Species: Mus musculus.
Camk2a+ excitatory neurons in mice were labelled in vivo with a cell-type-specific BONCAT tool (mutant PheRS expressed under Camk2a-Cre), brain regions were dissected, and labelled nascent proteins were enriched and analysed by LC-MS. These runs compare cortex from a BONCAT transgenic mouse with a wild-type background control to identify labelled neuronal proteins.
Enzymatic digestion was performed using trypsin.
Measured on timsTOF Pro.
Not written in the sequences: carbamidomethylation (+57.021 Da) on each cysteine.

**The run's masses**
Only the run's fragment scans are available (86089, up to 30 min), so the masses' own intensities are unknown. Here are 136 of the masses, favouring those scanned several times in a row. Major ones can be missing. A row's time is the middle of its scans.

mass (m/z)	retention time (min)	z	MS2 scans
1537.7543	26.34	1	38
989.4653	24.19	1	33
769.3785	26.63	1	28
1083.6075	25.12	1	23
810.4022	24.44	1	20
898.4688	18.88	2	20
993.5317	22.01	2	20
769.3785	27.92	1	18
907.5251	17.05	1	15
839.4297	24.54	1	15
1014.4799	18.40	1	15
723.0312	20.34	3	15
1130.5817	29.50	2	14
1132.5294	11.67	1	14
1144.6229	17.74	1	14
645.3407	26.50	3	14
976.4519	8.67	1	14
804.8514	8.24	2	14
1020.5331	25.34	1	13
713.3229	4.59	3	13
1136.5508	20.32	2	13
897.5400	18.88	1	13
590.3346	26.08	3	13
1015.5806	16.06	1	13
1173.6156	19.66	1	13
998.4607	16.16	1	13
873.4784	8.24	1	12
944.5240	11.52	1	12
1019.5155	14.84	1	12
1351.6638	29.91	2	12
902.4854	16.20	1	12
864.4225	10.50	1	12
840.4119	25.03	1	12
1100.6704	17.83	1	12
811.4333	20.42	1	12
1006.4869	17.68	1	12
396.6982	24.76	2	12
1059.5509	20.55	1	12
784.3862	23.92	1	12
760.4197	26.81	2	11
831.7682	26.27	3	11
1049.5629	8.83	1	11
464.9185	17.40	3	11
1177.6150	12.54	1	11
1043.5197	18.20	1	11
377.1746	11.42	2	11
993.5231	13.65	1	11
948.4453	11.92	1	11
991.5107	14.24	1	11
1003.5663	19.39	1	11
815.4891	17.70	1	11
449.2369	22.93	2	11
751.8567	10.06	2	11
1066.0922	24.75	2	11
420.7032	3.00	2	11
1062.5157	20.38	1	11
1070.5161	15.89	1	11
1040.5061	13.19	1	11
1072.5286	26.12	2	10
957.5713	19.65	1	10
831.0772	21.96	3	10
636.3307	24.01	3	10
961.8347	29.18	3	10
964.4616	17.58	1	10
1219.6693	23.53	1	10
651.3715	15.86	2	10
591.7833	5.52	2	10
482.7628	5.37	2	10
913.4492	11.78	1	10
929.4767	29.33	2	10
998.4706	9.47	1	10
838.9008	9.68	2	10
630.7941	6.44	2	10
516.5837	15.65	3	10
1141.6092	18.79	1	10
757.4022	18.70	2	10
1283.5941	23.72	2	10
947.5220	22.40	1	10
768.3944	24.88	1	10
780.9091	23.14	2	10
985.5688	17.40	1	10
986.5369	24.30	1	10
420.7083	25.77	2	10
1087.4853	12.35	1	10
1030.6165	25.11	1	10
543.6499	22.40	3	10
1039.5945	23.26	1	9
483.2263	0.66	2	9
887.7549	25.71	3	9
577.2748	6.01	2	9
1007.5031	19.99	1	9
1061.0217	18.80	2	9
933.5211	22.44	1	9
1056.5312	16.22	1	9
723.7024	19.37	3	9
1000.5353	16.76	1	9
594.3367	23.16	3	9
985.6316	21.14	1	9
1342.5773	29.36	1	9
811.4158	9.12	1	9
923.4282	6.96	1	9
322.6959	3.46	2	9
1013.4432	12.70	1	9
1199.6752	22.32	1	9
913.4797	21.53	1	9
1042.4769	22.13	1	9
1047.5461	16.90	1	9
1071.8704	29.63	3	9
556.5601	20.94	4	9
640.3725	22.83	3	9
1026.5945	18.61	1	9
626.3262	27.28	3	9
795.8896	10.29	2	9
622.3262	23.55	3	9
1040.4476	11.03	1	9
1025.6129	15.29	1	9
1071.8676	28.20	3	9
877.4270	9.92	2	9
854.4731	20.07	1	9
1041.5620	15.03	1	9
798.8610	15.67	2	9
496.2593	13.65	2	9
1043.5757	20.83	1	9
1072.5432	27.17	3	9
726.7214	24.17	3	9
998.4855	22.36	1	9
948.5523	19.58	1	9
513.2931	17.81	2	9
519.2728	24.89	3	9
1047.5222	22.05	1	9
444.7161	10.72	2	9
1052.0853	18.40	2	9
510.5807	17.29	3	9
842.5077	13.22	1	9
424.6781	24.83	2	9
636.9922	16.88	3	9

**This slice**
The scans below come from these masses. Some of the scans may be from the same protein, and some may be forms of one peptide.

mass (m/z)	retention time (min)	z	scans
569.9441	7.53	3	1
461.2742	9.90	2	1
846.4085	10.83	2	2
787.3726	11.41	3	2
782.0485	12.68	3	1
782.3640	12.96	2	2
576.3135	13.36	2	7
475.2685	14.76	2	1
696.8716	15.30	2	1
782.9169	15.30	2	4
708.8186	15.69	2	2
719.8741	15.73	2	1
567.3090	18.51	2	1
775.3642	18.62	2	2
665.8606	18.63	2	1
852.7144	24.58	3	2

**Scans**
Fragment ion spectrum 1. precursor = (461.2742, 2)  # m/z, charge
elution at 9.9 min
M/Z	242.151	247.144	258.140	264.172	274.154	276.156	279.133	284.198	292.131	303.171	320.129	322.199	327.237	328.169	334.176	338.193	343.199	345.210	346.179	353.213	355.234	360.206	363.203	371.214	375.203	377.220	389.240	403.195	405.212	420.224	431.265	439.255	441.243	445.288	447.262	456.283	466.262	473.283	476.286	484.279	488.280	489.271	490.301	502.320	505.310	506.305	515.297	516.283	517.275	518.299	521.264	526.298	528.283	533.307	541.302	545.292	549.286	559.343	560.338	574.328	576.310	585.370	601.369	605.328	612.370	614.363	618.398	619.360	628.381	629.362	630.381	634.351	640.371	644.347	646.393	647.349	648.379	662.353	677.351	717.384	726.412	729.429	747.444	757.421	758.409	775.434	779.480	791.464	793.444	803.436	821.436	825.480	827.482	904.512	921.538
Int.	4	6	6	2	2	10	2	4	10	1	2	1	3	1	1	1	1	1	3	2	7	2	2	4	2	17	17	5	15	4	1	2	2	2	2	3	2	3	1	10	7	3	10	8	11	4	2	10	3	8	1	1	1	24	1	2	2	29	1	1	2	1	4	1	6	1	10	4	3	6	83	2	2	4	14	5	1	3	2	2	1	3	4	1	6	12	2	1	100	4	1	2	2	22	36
Putative IDs:
1. KYAGLLEK (prob. 99%)
Fragment assignments: 242.151: internal AGL | 258.140: y2-H2O | 264.172: a2 | 274.154: b2-H2O | 276.156: y2 | 284.198: internal GLL | 292.131: internal YAG | 346.179: b3-NH3 | 355.234: internal AGLL | 363.203: b3 | 389.240: y3 | 403.195: b4-NH3 | 405.212: internal YAGL | 420.224: b4 | 502.320: y4 | 505.310: a5 | 515.297: b5-H2O | 516.283: b5-NH3 | 533.307: b5 | 559.343: y5 | 612.370: y6-H2O | 618.398: a6 | 628.381: b6-H2O | 629.362: b6-NH3 | 630.381: y6 | 646.393: b6 | 747.444: a7 | 757.421: b7-H2O | 758.409: b7-NH3 | 775.434: b7 | 793.444: y7 | 921.538: precursor

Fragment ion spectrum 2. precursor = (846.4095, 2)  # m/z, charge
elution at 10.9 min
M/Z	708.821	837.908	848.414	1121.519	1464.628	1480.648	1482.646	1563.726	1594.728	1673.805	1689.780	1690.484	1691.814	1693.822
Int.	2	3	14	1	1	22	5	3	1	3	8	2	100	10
Putative IDs:
1. KEAELDMNEELDKK (prob. 60%)
Fragment assignments: 837.908: precursor-NH3^2 | 1121.519: y9 | 1563.726: y13 | 1691.814: precursor

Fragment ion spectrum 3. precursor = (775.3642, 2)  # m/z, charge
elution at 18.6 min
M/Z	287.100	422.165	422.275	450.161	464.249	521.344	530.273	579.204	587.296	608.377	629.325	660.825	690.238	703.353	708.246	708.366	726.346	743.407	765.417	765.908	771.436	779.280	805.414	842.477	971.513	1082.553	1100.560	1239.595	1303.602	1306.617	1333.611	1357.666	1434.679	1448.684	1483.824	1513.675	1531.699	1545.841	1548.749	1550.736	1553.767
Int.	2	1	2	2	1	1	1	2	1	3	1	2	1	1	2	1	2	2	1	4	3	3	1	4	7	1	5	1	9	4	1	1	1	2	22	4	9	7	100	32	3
Putative IDs:
1. [Formyl]-SNGYEEAYSVFKK (prob. 85%)
Fragment assignments: 287.100: b3 | 422.165: a4 | 422.275: y3 | 450.161: b4 | 521.344: y4 | 579.204: b5 | 608.377: y5 | 660.825: y11^2 | 690.238: b6-H2O | 708.246: b6 | 771.436: y6 | 779.280: b7 | 842.477: y7 | 971.513: y8 | 1082.553: y9-H2O | 1100.560: y9 | 1434.679: y12

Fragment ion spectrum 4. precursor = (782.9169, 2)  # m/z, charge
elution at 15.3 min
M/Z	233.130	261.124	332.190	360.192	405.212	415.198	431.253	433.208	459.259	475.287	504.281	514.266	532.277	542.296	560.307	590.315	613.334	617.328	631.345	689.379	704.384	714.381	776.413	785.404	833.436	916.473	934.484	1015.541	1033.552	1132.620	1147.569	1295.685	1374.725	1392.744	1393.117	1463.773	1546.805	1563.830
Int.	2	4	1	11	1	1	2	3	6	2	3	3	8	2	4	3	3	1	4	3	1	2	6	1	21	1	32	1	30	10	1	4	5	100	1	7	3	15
Putative IDs:
1. TAPYVVTGSVDQTVK (prob. 99%)
Fragment assignments: 233.130: internal PY-CO | 261.124: internal PY | 360.192: internal PYV | 405.212: a4 | 415.198: b4-H2O | 433.208: b4 | 459.259: internal PYVV | 475.287: y4 | 504.281: a5 | 514.266: b5-H2O | 532.277: b5 | 560.307: internal PYVVT | 590.315: y5 | 613.334: b6-H2O | 617.328: internal PYVVTG | 631.345: b6 | 689.379: y6 | 714.381: b7-H2O | 776.413: y7 | 833.436: y8 | 916.473: y9-H2O | 934.484: y9 | 1015.541: y10-H2O | 1033.552: y10 | 1132.620: y11 | 1295.685: y12 | 1374.725: y13-H2O | 1392.744: y13 | 1463.773: y14

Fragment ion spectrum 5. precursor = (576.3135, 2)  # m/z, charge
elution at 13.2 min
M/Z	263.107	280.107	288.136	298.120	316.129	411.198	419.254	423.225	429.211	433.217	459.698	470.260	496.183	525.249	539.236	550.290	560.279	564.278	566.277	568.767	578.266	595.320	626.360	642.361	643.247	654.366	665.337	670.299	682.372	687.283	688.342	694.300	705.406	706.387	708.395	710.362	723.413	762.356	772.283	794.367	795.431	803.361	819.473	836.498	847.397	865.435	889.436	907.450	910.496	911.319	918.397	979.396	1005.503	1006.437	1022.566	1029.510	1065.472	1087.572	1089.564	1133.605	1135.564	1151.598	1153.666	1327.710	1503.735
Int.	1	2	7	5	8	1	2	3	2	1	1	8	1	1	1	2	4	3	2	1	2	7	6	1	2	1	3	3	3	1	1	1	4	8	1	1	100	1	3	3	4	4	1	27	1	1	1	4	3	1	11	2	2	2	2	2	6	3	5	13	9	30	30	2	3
Putative IDs:
1. EWIPRPPEK (prob. 99%)
Fragment assignments: 288.136: a2 | 298.120: b2-H2O | 316.129: b2 | 411.198: b3-H2O | 429.211: b3 | 470.260: y4 | 626.360: y5 | 654.366: a5 | 665.337: b5-NH3 | 682.372: b5 | 705.406: y6-H2O | 706.387: y6-NH3 | 723.413: y6 | 819.473: y7-NH3 | 836.498: y7 | 1005.503: b8 | 1022.566: y8

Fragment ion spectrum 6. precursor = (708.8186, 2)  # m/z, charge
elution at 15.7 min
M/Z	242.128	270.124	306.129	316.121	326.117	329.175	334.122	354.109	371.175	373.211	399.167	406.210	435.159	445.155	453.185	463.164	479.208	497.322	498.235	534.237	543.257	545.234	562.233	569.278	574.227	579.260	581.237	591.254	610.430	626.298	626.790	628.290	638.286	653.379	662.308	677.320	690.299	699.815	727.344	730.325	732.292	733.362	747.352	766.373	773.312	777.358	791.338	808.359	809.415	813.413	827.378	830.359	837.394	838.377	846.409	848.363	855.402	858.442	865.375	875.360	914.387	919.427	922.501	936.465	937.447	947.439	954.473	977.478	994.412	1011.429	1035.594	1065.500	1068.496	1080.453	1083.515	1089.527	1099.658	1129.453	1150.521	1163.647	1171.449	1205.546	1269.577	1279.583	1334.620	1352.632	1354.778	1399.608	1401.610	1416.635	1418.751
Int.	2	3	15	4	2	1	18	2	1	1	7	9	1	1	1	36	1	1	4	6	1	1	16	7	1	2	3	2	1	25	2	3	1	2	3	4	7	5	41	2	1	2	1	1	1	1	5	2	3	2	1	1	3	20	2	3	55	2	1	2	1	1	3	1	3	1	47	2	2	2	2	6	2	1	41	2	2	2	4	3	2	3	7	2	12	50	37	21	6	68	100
Putative IDs:
1. M[Oxidation]WEVQTGYCVK (prob. 99%)
Fragment assignments: 270.124: b2-CH4SO | 306.129: a2 | 334.122: b2 | 399.167: b3-CH4SO | 406.210: y3 | 445.155: b3-H2O | 463.164: b3 | 498.235: b4-CH4SO | 534.237: a4 | 543.257: internal WEVQ | 562.233: b4 | 569.278: y4 | 626.298: y5 | 626.790: y10-NH3^2 | 690.299: b5 | 699.815: precursor-H2O^2 | 727.344: y6 | 791.338: b6 | 830.359: b7-H2O | 837.394: y7-H2O | 838.377: y7-NH3 | 848.363: b7 | 855.402: y7 | 936.465: y8-H2O | 937.447: y8-NH3 | 954.473: y8 | 1011.429: b8 | 1065.500: y9-H2O | 1083.515: y9 | 1171.449: b9 | 1416.635: precursor

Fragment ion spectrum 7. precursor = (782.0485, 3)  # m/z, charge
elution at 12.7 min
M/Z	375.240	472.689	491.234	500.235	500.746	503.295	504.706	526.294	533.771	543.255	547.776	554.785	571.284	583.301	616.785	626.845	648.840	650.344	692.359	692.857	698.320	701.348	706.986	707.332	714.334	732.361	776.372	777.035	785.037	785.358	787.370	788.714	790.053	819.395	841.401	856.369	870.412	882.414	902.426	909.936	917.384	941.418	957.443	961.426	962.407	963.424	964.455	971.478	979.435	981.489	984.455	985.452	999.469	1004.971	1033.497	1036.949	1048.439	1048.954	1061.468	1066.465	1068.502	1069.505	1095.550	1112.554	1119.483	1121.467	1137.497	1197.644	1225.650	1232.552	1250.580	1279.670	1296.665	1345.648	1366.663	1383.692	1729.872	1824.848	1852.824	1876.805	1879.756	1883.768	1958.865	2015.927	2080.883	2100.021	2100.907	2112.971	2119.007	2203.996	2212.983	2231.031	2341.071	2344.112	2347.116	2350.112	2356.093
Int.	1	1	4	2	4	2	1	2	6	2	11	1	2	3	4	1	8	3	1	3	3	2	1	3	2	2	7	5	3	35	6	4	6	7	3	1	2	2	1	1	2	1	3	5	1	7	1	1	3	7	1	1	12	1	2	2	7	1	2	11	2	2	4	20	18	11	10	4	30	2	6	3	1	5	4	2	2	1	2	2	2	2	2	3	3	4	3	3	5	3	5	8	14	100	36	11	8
Putative IDs:
1. MVRPNQDGTLIAS[Dehydrated]CSNDQTVR (prob. 80%)
2. MVRPNQDGTLIASCS[Dehydrated]NDQTVR (prob. 5%)
Same sequence; the site is what is uncertain.
Fragment assignments for the leading candidate: 375.240: y3 | 491.234: b9-H2O^2 | 500.235: b9^2 | 503.295: y4 | 547.776: b10-H2O^2 | 616.785: y11^2 | 648.840: b12^2 | 732.361: y6 | 776.372: precursor-NH3^3 | 819.395: y7 | 841.401: b7 | 961.426: y8-H2O | 962.407: y8-NH3 | 971.478: a9 | 979.435: y8 | 985.452: b18^2 | 999.469: b9 | 1048.439: y9 | 1112.554: b10 | 1119.483: y10 | 1197.644: a11 | 1225.650: b11 | 1232.552: y11 | 1279.670: b12-NH3 | 1296.665: b12 | 1345.648: y12 | 2344.112: precursor

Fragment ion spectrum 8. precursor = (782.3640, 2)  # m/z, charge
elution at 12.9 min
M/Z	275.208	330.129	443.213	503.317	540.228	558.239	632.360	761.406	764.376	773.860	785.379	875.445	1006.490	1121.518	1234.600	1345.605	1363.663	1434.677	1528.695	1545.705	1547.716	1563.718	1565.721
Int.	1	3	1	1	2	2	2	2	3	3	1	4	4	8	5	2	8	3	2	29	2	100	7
Putative IDs:
1. EAELDMNEELDKK (prob. 99%)
Fragment assignments: 275.208: y2 | 330.129: b3 | 443.213: b4 | 503.317: y4 | 540.228: b5-H2O | 558.239: b5 | 632.360: y5 | 761.406: y6 | 773.860: precursor-NH3^2 | 875.445: y7 | 1006.490: y8 | 1121.518: y9 | 1234.600: y10 | 1434.677: y12 | 1563.718: precursor

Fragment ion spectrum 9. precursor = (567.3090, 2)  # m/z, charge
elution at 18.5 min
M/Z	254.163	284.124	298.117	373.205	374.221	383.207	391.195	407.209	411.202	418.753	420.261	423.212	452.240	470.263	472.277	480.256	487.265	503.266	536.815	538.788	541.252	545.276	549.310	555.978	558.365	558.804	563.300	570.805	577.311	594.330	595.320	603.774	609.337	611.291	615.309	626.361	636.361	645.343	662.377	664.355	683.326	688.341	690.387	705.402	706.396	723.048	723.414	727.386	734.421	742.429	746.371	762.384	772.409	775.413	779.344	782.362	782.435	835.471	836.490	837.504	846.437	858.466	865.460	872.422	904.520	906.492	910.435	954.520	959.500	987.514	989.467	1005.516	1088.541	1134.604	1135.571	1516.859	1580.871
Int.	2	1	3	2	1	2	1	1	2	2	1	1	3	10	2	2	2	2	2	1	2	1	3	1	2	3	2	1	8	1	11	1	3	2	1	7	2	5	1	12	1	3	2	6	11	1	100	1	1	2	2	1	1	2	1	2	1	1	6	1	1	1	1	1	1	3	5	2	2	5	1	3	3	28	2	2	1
Against scan 5, the neutral mass is about 18.01 Da lighter. Recurring here: that scan's y4, y5, y6 and y7. Shifted by that mass: that scan's b2 to 298.117, b3 to 411.202, b5 to 664.355, b8 to 987.514.
Putative IDs:
1. [Glu->pyro-Glu]-EWIPRPPEK (prob. 70%)
Fragment assignments: 254.163: internal PR | 298.117: b2 | 373.205: y3 | 383.207: a3 | 411.202: b3 | 418.753: y7^2 | 470.263: y4 | 480.256: internal RPPE | 558.804: precursor-NH3^2 | 577.311: internal PRPPE | 609.337: y5-NH3 | 626.361: y5 | 636.361: a5 | 664.355: b5 | 705.402: y6-H2O | 706.396: y6-NH3 | 723.414: y6 | 836.490: y7 | 858.466: b7 | 987.514: b8

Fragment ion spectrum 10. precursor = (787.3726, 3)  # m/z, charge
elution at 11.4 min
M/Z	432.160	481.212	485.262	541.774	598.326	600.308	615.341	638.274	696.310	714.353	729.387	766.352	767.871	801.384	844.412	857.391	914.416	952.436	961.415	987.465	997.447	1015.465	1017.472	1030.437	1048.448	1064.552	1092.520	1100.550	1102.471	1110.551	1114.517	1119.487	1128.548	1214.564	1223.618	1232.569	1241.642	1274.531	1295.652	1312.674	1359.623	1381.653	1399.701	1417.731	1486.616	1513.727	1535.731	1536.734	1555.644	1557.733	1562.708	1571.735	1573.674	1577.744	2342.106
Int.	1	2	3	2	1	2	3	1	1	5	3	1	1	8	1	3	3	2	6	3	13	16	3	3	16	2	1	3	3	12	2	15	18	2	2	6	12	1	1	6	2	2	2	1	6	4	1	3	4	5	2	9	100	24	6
Putative IDs:
1. M[Oxidation]VRPNQDGTLIASCSND[Dehydrated]QTVR (prob. 30%)
2. M[Oxidation]VRPNQDGTLIASCSNDQT[Dehydrated]VR (prob. 30%)
3. MVRP[Oxidation]NQDGTLIASCSND[Dehydrated]QTVR (prob. 25%)
Same sequence; the site is what is uncertain.
Fragment assignments for the leading candidate: 481.212: y8^2 | 600.308: y5 | 714.353: y6 | 801.384: y7 | 857.391: b7 | 914.416: b8 | 961.415: y8 | 987.465: a9 | 997.447: b9-H2O | 1015.465: b9 | 1030.437: y9-H2O | 1048.448: y9 | 1064.552: b10-CH4SO | 1100.550: a10 | 1119.487: y10 | 1128.548: b10 | 1214.564: y11-H2O | 1223.618: b11-H2O | 1232.569: y11 | 1241.642: b11 | 1295.652: b12-NH3 | 1312.674: b12 | 1399.701: b13

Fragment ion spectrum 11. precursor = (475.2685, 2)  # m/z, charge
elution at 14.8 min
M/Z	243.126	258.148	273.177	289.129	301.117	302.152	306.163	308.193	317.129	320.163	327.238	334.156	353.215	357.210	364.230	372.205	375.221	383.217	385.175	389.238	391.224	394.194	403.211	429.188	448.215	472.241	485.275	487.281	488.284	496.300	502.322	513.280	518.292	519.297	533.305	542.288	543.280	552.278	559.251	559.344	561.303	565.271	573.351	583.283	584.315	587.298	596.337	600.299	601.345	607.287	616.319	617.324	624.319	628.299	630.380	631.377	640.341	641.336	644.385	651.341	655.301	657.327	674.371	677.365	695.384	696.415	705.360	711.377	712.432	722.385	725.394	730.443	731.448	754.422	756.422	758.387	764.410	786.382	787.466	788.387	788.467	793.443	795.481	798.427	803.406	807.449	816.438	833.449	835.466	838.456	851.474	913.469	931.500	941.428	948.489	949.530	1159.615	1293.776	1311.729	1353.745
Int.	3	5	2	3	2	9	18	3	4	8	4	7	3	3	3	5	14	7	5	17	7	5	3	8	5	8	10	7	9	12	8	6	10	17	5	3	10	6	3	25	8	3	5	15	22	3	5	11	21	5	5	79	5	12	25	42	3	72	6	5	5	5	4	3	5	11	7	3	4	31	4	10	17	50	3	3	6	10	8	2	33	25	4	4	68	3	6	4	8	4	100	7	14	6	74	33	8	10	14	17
Putative IDs:
1. K[Formyl]YAGLLEK (prob. 30%)
2. [Formyl]-KYAGLLEK (prob. 5%)
Same sequence; the site is what is uncertain.
Fragment assignments for the leading candidate: 302.152: b2-H2O | 320.163: b2 | 389.238: y3 | 448.215: b4 | 502.322: y4 | 533.305: a5 | 559.344: y5 | 561.303: b5 | 630.380: y6 | 793.443: y7 | 949.530: precursor

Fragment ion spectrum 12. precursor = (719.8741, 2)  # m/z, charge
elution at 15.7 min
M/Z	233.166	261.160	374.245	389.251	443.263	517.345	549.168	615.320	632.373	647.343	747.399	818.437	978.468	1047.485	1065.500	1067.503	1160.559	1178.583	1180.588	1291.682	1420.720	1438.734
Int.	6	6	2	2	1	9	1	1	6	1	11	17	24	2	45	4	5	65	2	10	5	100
Putative IDs:
1. FILSCADDKTLR (prob. 99%)
Fragment assignments: 233.166: a2 | 261.160: b2 | 374.245: b3 | 389.251: y3 | 443.263: b4-H2O | 517.345: y4 | 632.373: y5 | 747.399: y6 | 818.437: y7 | 978.468: y8 | 1047.485: y9-H2O | 1065.500: y9 | 1178.583: y10 | 1438.734: precursor

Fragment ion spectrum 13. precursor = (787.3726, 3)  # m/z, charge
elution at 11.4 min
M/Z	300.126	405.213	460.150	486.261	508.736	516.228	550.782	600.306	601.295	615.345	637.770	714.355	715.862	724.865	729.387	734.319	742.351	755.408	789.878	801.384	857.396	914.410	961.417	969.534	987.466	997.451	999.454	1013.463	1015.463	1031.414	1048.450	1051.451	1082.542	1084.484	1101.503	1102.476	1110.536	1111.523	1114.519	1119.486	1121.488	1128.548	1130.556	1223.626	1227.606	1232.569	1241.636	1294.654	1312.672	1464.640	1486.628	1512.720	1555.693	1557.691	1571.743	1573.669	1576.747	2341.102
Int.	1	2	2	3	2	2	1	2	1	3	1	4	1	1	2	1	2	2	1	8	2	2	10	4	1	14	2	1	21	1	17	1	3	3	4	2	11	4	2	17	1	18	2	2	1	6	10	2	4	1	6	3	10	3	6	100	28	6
Putative IDs:
1. M[Oxidation]VRPNQDGTLIASCSND[Dehydrated]QTVR (prob. 40%)
2. MVRP[Oxidation]NQDGTLIASCSND[Dehydrated]QTVR (prob. 30%)
3. M[Oxidation]VRPNQDGTLIASCSNDQT[Dehydrated]VR (prob. 15%)
Same sequence; the site is what is uncertain.
Fragment assignments for the leading candidate: 600.306: y5 | 714.355: y6 | 801.384: y7 | 857.396: b7 | 914.410: b8 | 961.417: y8 | 987.466: a9 | 997.451: b9-H2O | 1015.463: b9 | 1031.414: y9-NH3 | 1048.450: y9 | 1110.536: b10-H2O | 1111.523: b10-NH3 | 1119.486: y10 | 1128.548: b10 | 1223.626: b11-H2O | 1232.569: y11 | 1241.636: b11 | 1294.654: b12-H2O | 1312.672: b12

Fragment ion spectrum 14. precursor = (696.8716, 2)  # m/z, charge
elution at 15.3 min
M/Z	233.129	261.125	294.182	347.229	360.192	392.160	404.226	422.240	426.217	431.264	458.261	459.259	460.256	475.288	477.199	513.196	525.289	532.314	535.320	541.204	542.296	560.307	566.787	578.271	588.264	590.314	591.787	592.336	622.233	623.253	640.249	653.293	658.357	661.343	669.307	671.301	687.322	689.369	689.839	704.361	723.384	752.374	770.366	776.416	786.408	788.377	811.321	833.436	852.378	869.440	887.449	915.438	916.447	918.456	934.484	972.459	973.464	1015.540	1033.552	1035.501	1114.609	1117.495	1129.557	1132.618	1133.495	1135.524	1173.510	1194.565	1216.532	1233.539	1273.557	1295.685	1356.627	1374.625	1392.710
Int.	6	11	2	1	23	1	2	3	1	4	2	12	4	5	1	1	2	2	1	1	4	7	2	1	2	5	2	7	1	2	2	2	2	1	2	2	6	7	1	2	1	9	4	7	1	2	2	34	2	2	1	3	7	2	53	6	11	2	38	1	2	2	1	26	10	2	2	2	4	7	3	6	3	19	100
Relative to scan 4, this peptide measures about 172.09 Da lighter. Shared peaks include that scan's y4, y5, y7, y8, y9, y10, y11 and y12. Shifted by that mass: that scan's b4 to 261.125 (b2 here), b5 to 360.192 (b3 here), b6 to 459.259 (b4 here).
Putative IDs:
1. PYVVTGSVDQTVK (prob. 99%)
Fragment assignments: 233.129: a2 | 261.125: b2 | 347.229: y3 | 360.192: b3 | 431.264: a4 | 458.261: y4-NH3 | 459.259: b4 | 475.288: y4 | 532.314: a5 | 542.296: b5-H2O | 560.307: b5 | 590.314: y5 | 704.361: b7 | 776.416: y7 | 833.436: y8 | 918.456: b9 | 934.484: y9 | 1015.540: y10-H2O | 1033.552: y10 | 1114.609: y11-H2O | 1129.557: b11-H2O | 1132.618: y11 | 1295.685: y12

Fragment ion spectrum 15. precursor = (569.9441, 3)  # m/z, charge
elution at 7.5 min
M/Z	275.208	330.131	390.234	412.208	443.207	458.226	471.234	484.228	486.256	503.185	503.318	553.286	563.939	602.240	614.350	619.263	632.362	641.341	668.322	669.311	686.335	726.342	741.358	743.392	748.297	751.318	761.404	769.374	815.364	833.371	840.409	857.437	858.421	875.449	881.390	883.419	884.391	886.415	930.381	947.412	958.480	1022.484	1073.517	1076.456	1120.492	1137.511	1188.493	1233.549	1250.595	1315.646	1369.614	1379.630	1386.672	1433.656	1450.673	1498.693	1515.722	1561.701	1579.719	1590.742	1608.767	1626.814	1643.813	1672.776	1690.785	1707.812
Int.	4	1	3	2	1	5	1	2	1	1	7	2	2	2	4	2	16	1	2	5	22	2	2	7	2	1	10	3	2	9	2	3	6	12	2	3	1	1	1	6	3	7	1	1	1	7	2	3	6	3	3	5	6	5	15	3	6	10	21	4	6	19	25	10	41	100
Against scan 8, the neutral mass is about 144.10 Da heavier. Shared peaks include that scan's y2, y4, y5, y6 and y7.
Putative IDs:
1. KEAELDM[Oxidation]NEELDKK (prob. 99%)
Fragment assignments: 275.208: y2 | 330.131: internal EAE | 390.234: y3 | 458.226: b4 | 484.228: y12^3 | 486.256: internal ELDK | 503.318: y4 | 563.939: precursor-H2O^3 | 614.350: y5-H2O | 632.362: y5 | 668.322: b6-H2O | 669.311: b6-NH3 | 686.335: b6 | 743.392: y6-H2O | 761.404: y6 | 769.374: b7-CH4SO | 815.364: b7-H2O | 833.371: b7 | 857.437: y7-H2O | 858.421: y7-NH3 | 875.449: y7 | 883.419: b8-CH4SO | 930.381: b8-NH3 | 947.412: b8 | 958.480: y8-CH4SO | 1022.484: y8 | 1073.517: y9-CH4SO | 1076.456: b9 | 1120.492: y9-NH3 | 1137.511: y9 | 1250.595: y10 | 1315.646: y11-CH4SO | 1369.614: b12-CH4SO | 1379.630: y11 | 1386.672: y12-CH4SO | 1433.656: y12-NH3 | 1450.673: y12 | 1515.722: y13-CH4SO | 1561.701: b13 | 1579.719: y13 | 1707.812: precursor

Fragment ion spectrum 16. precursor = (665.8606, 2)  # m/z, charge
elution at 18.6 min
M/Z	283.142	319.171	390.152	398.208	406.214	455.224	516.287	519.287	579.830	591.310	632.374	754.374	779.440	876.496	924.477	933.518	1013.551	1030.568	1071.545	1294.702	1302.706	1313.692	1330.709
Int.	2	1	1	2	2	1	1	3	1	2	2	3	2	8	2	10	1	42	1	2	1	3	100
Putative IDs:
1. [Formyl]-SGKPGPFLLSGSR (prob. 80%)
2. S[Formyl]GKPGPFLLSGSR (prob. 5%)
Same sequence; the site is what is uncertain.
Fragment assignments for the leading candidate: 283.142: b3-H2O | 319.171: y3 | 398.208: b4 | 455.224: b5 | 519.287: y5 | 579.830: y11^2 | 632.374: y6 | 779.440: y7 | 876.496: y8 | 933.518: y9 | 1013.551: y10-NH3 | 1030.568: y10 | 1330.709: precursor

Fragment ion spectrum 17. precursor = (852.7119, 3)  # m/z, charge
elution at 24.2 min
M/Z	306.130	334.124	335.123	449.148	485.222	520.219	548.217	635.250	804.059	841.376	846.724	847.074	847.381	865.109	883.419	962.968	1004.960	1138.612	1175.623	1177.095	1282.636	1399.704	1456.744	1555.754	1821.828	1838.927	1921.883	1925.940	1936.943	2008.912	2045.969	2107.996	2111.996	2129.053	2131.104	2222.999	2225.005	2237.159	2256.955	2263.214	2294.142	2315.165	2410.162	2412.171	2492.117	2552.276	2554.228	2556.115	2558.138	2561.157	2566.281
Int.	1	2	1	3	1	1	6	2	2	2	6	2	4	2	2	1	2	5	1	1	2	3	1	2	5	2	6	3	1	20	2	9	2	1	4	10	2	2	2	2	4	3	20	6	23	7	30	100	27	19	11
Putative IDs:
1. M[Oxidation]WDVSTGMCLM[Dioxidation]TLVGHDNWVR (prob. 20%)
2. M[Oxidation]WDVSTGM[Dioxidation]CLMTLVGHDNWVR (prob. 10%)
3. MW[Oxidation]DVSTGM[Dioxidation]CLMTLVGHDNWVR (prob. 5%)
Same sequence; the site is what is uncertain.
Fragment assignments for the leading candidate: 306.130: a2 | 334.124: b2 | 449.148: b3 | 548.217: b4 | 635.250: b5 | 883.419: y7 | 1004.960: y17^2 | 1921.883: y16 | 2008.912: y17 | 2107.996: y18 | 2222.999: y19 | 2556.115: precursor

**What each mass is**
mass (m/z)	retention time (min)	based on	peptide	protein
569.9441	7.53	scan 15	KEAELDM[Oxidation]NEELDKK	Pafah1b1
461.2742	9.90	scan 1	KYAGLLEK	Pafah1b1
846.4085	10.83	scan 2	KEAELDMNEELDKK (uncertain)	Pafah1b1, if the peptide is right
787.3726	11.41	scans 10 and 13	M[Oxidation]VRPNQDGTLIASCSND[Dehydrated]QTVR (site uncertain)	Pafah1b1
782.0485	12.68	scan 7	MVRPNQDGTLIAS[Dehydrated]CSNDQTVR (site uncertain)	Pafah1b1
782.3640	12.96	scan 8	EAELDMNEELDKK	Pafah1b1
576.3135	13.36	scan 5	EWIPRPPEK	Pafah1b1
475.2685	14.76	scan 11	K[Formyl]YAGLLEK (only a guess)	Pafah1b1, if the peptide is right
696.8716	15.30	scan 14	PYVVTGSVDQTVK	Pafah1b1
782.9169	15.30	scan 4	TAPYVVTGSVDQTVK	Pafah1b1
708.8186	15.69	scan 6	M[Oxidation]WEVQTGYCVK	Pafah1b1
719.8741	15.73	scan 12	FILSCADDKTLR	Pafah1b1
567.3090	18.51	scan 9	[Glu->pyro-Glu]-EWIPRPPEK (uncertain)	Pafah1b1, if the peptide is right
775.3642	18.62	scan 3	[Formyl]-SNGYEEAYSVFKK	Pafah1b1
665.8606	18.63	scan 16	[Formyl]-SGKPGPFLLSGSR (site uncertain)	Pafah1b1
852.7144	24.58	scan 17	M[Oxidation]WDVSTGMCLM[Dioxidation]TLVGHDNWVR (only a guess)	Pafah1b1, if the peptide is right

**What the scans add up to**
- Scans 1, 3, 4, 5, 6, 7, 8, 10, 12, 13, 14, 15 and 16: 11 peptides of Platelet-activating factor acetylhydrolase IB subunit beta (Pafah1b1, P63005). These scans cover residues 21-53, 93-101, 218-228, 239-259, 304-316, 352-363 and 391-405 of its 410 residues. Scans 2, 9, 11 and 17 may belong here too.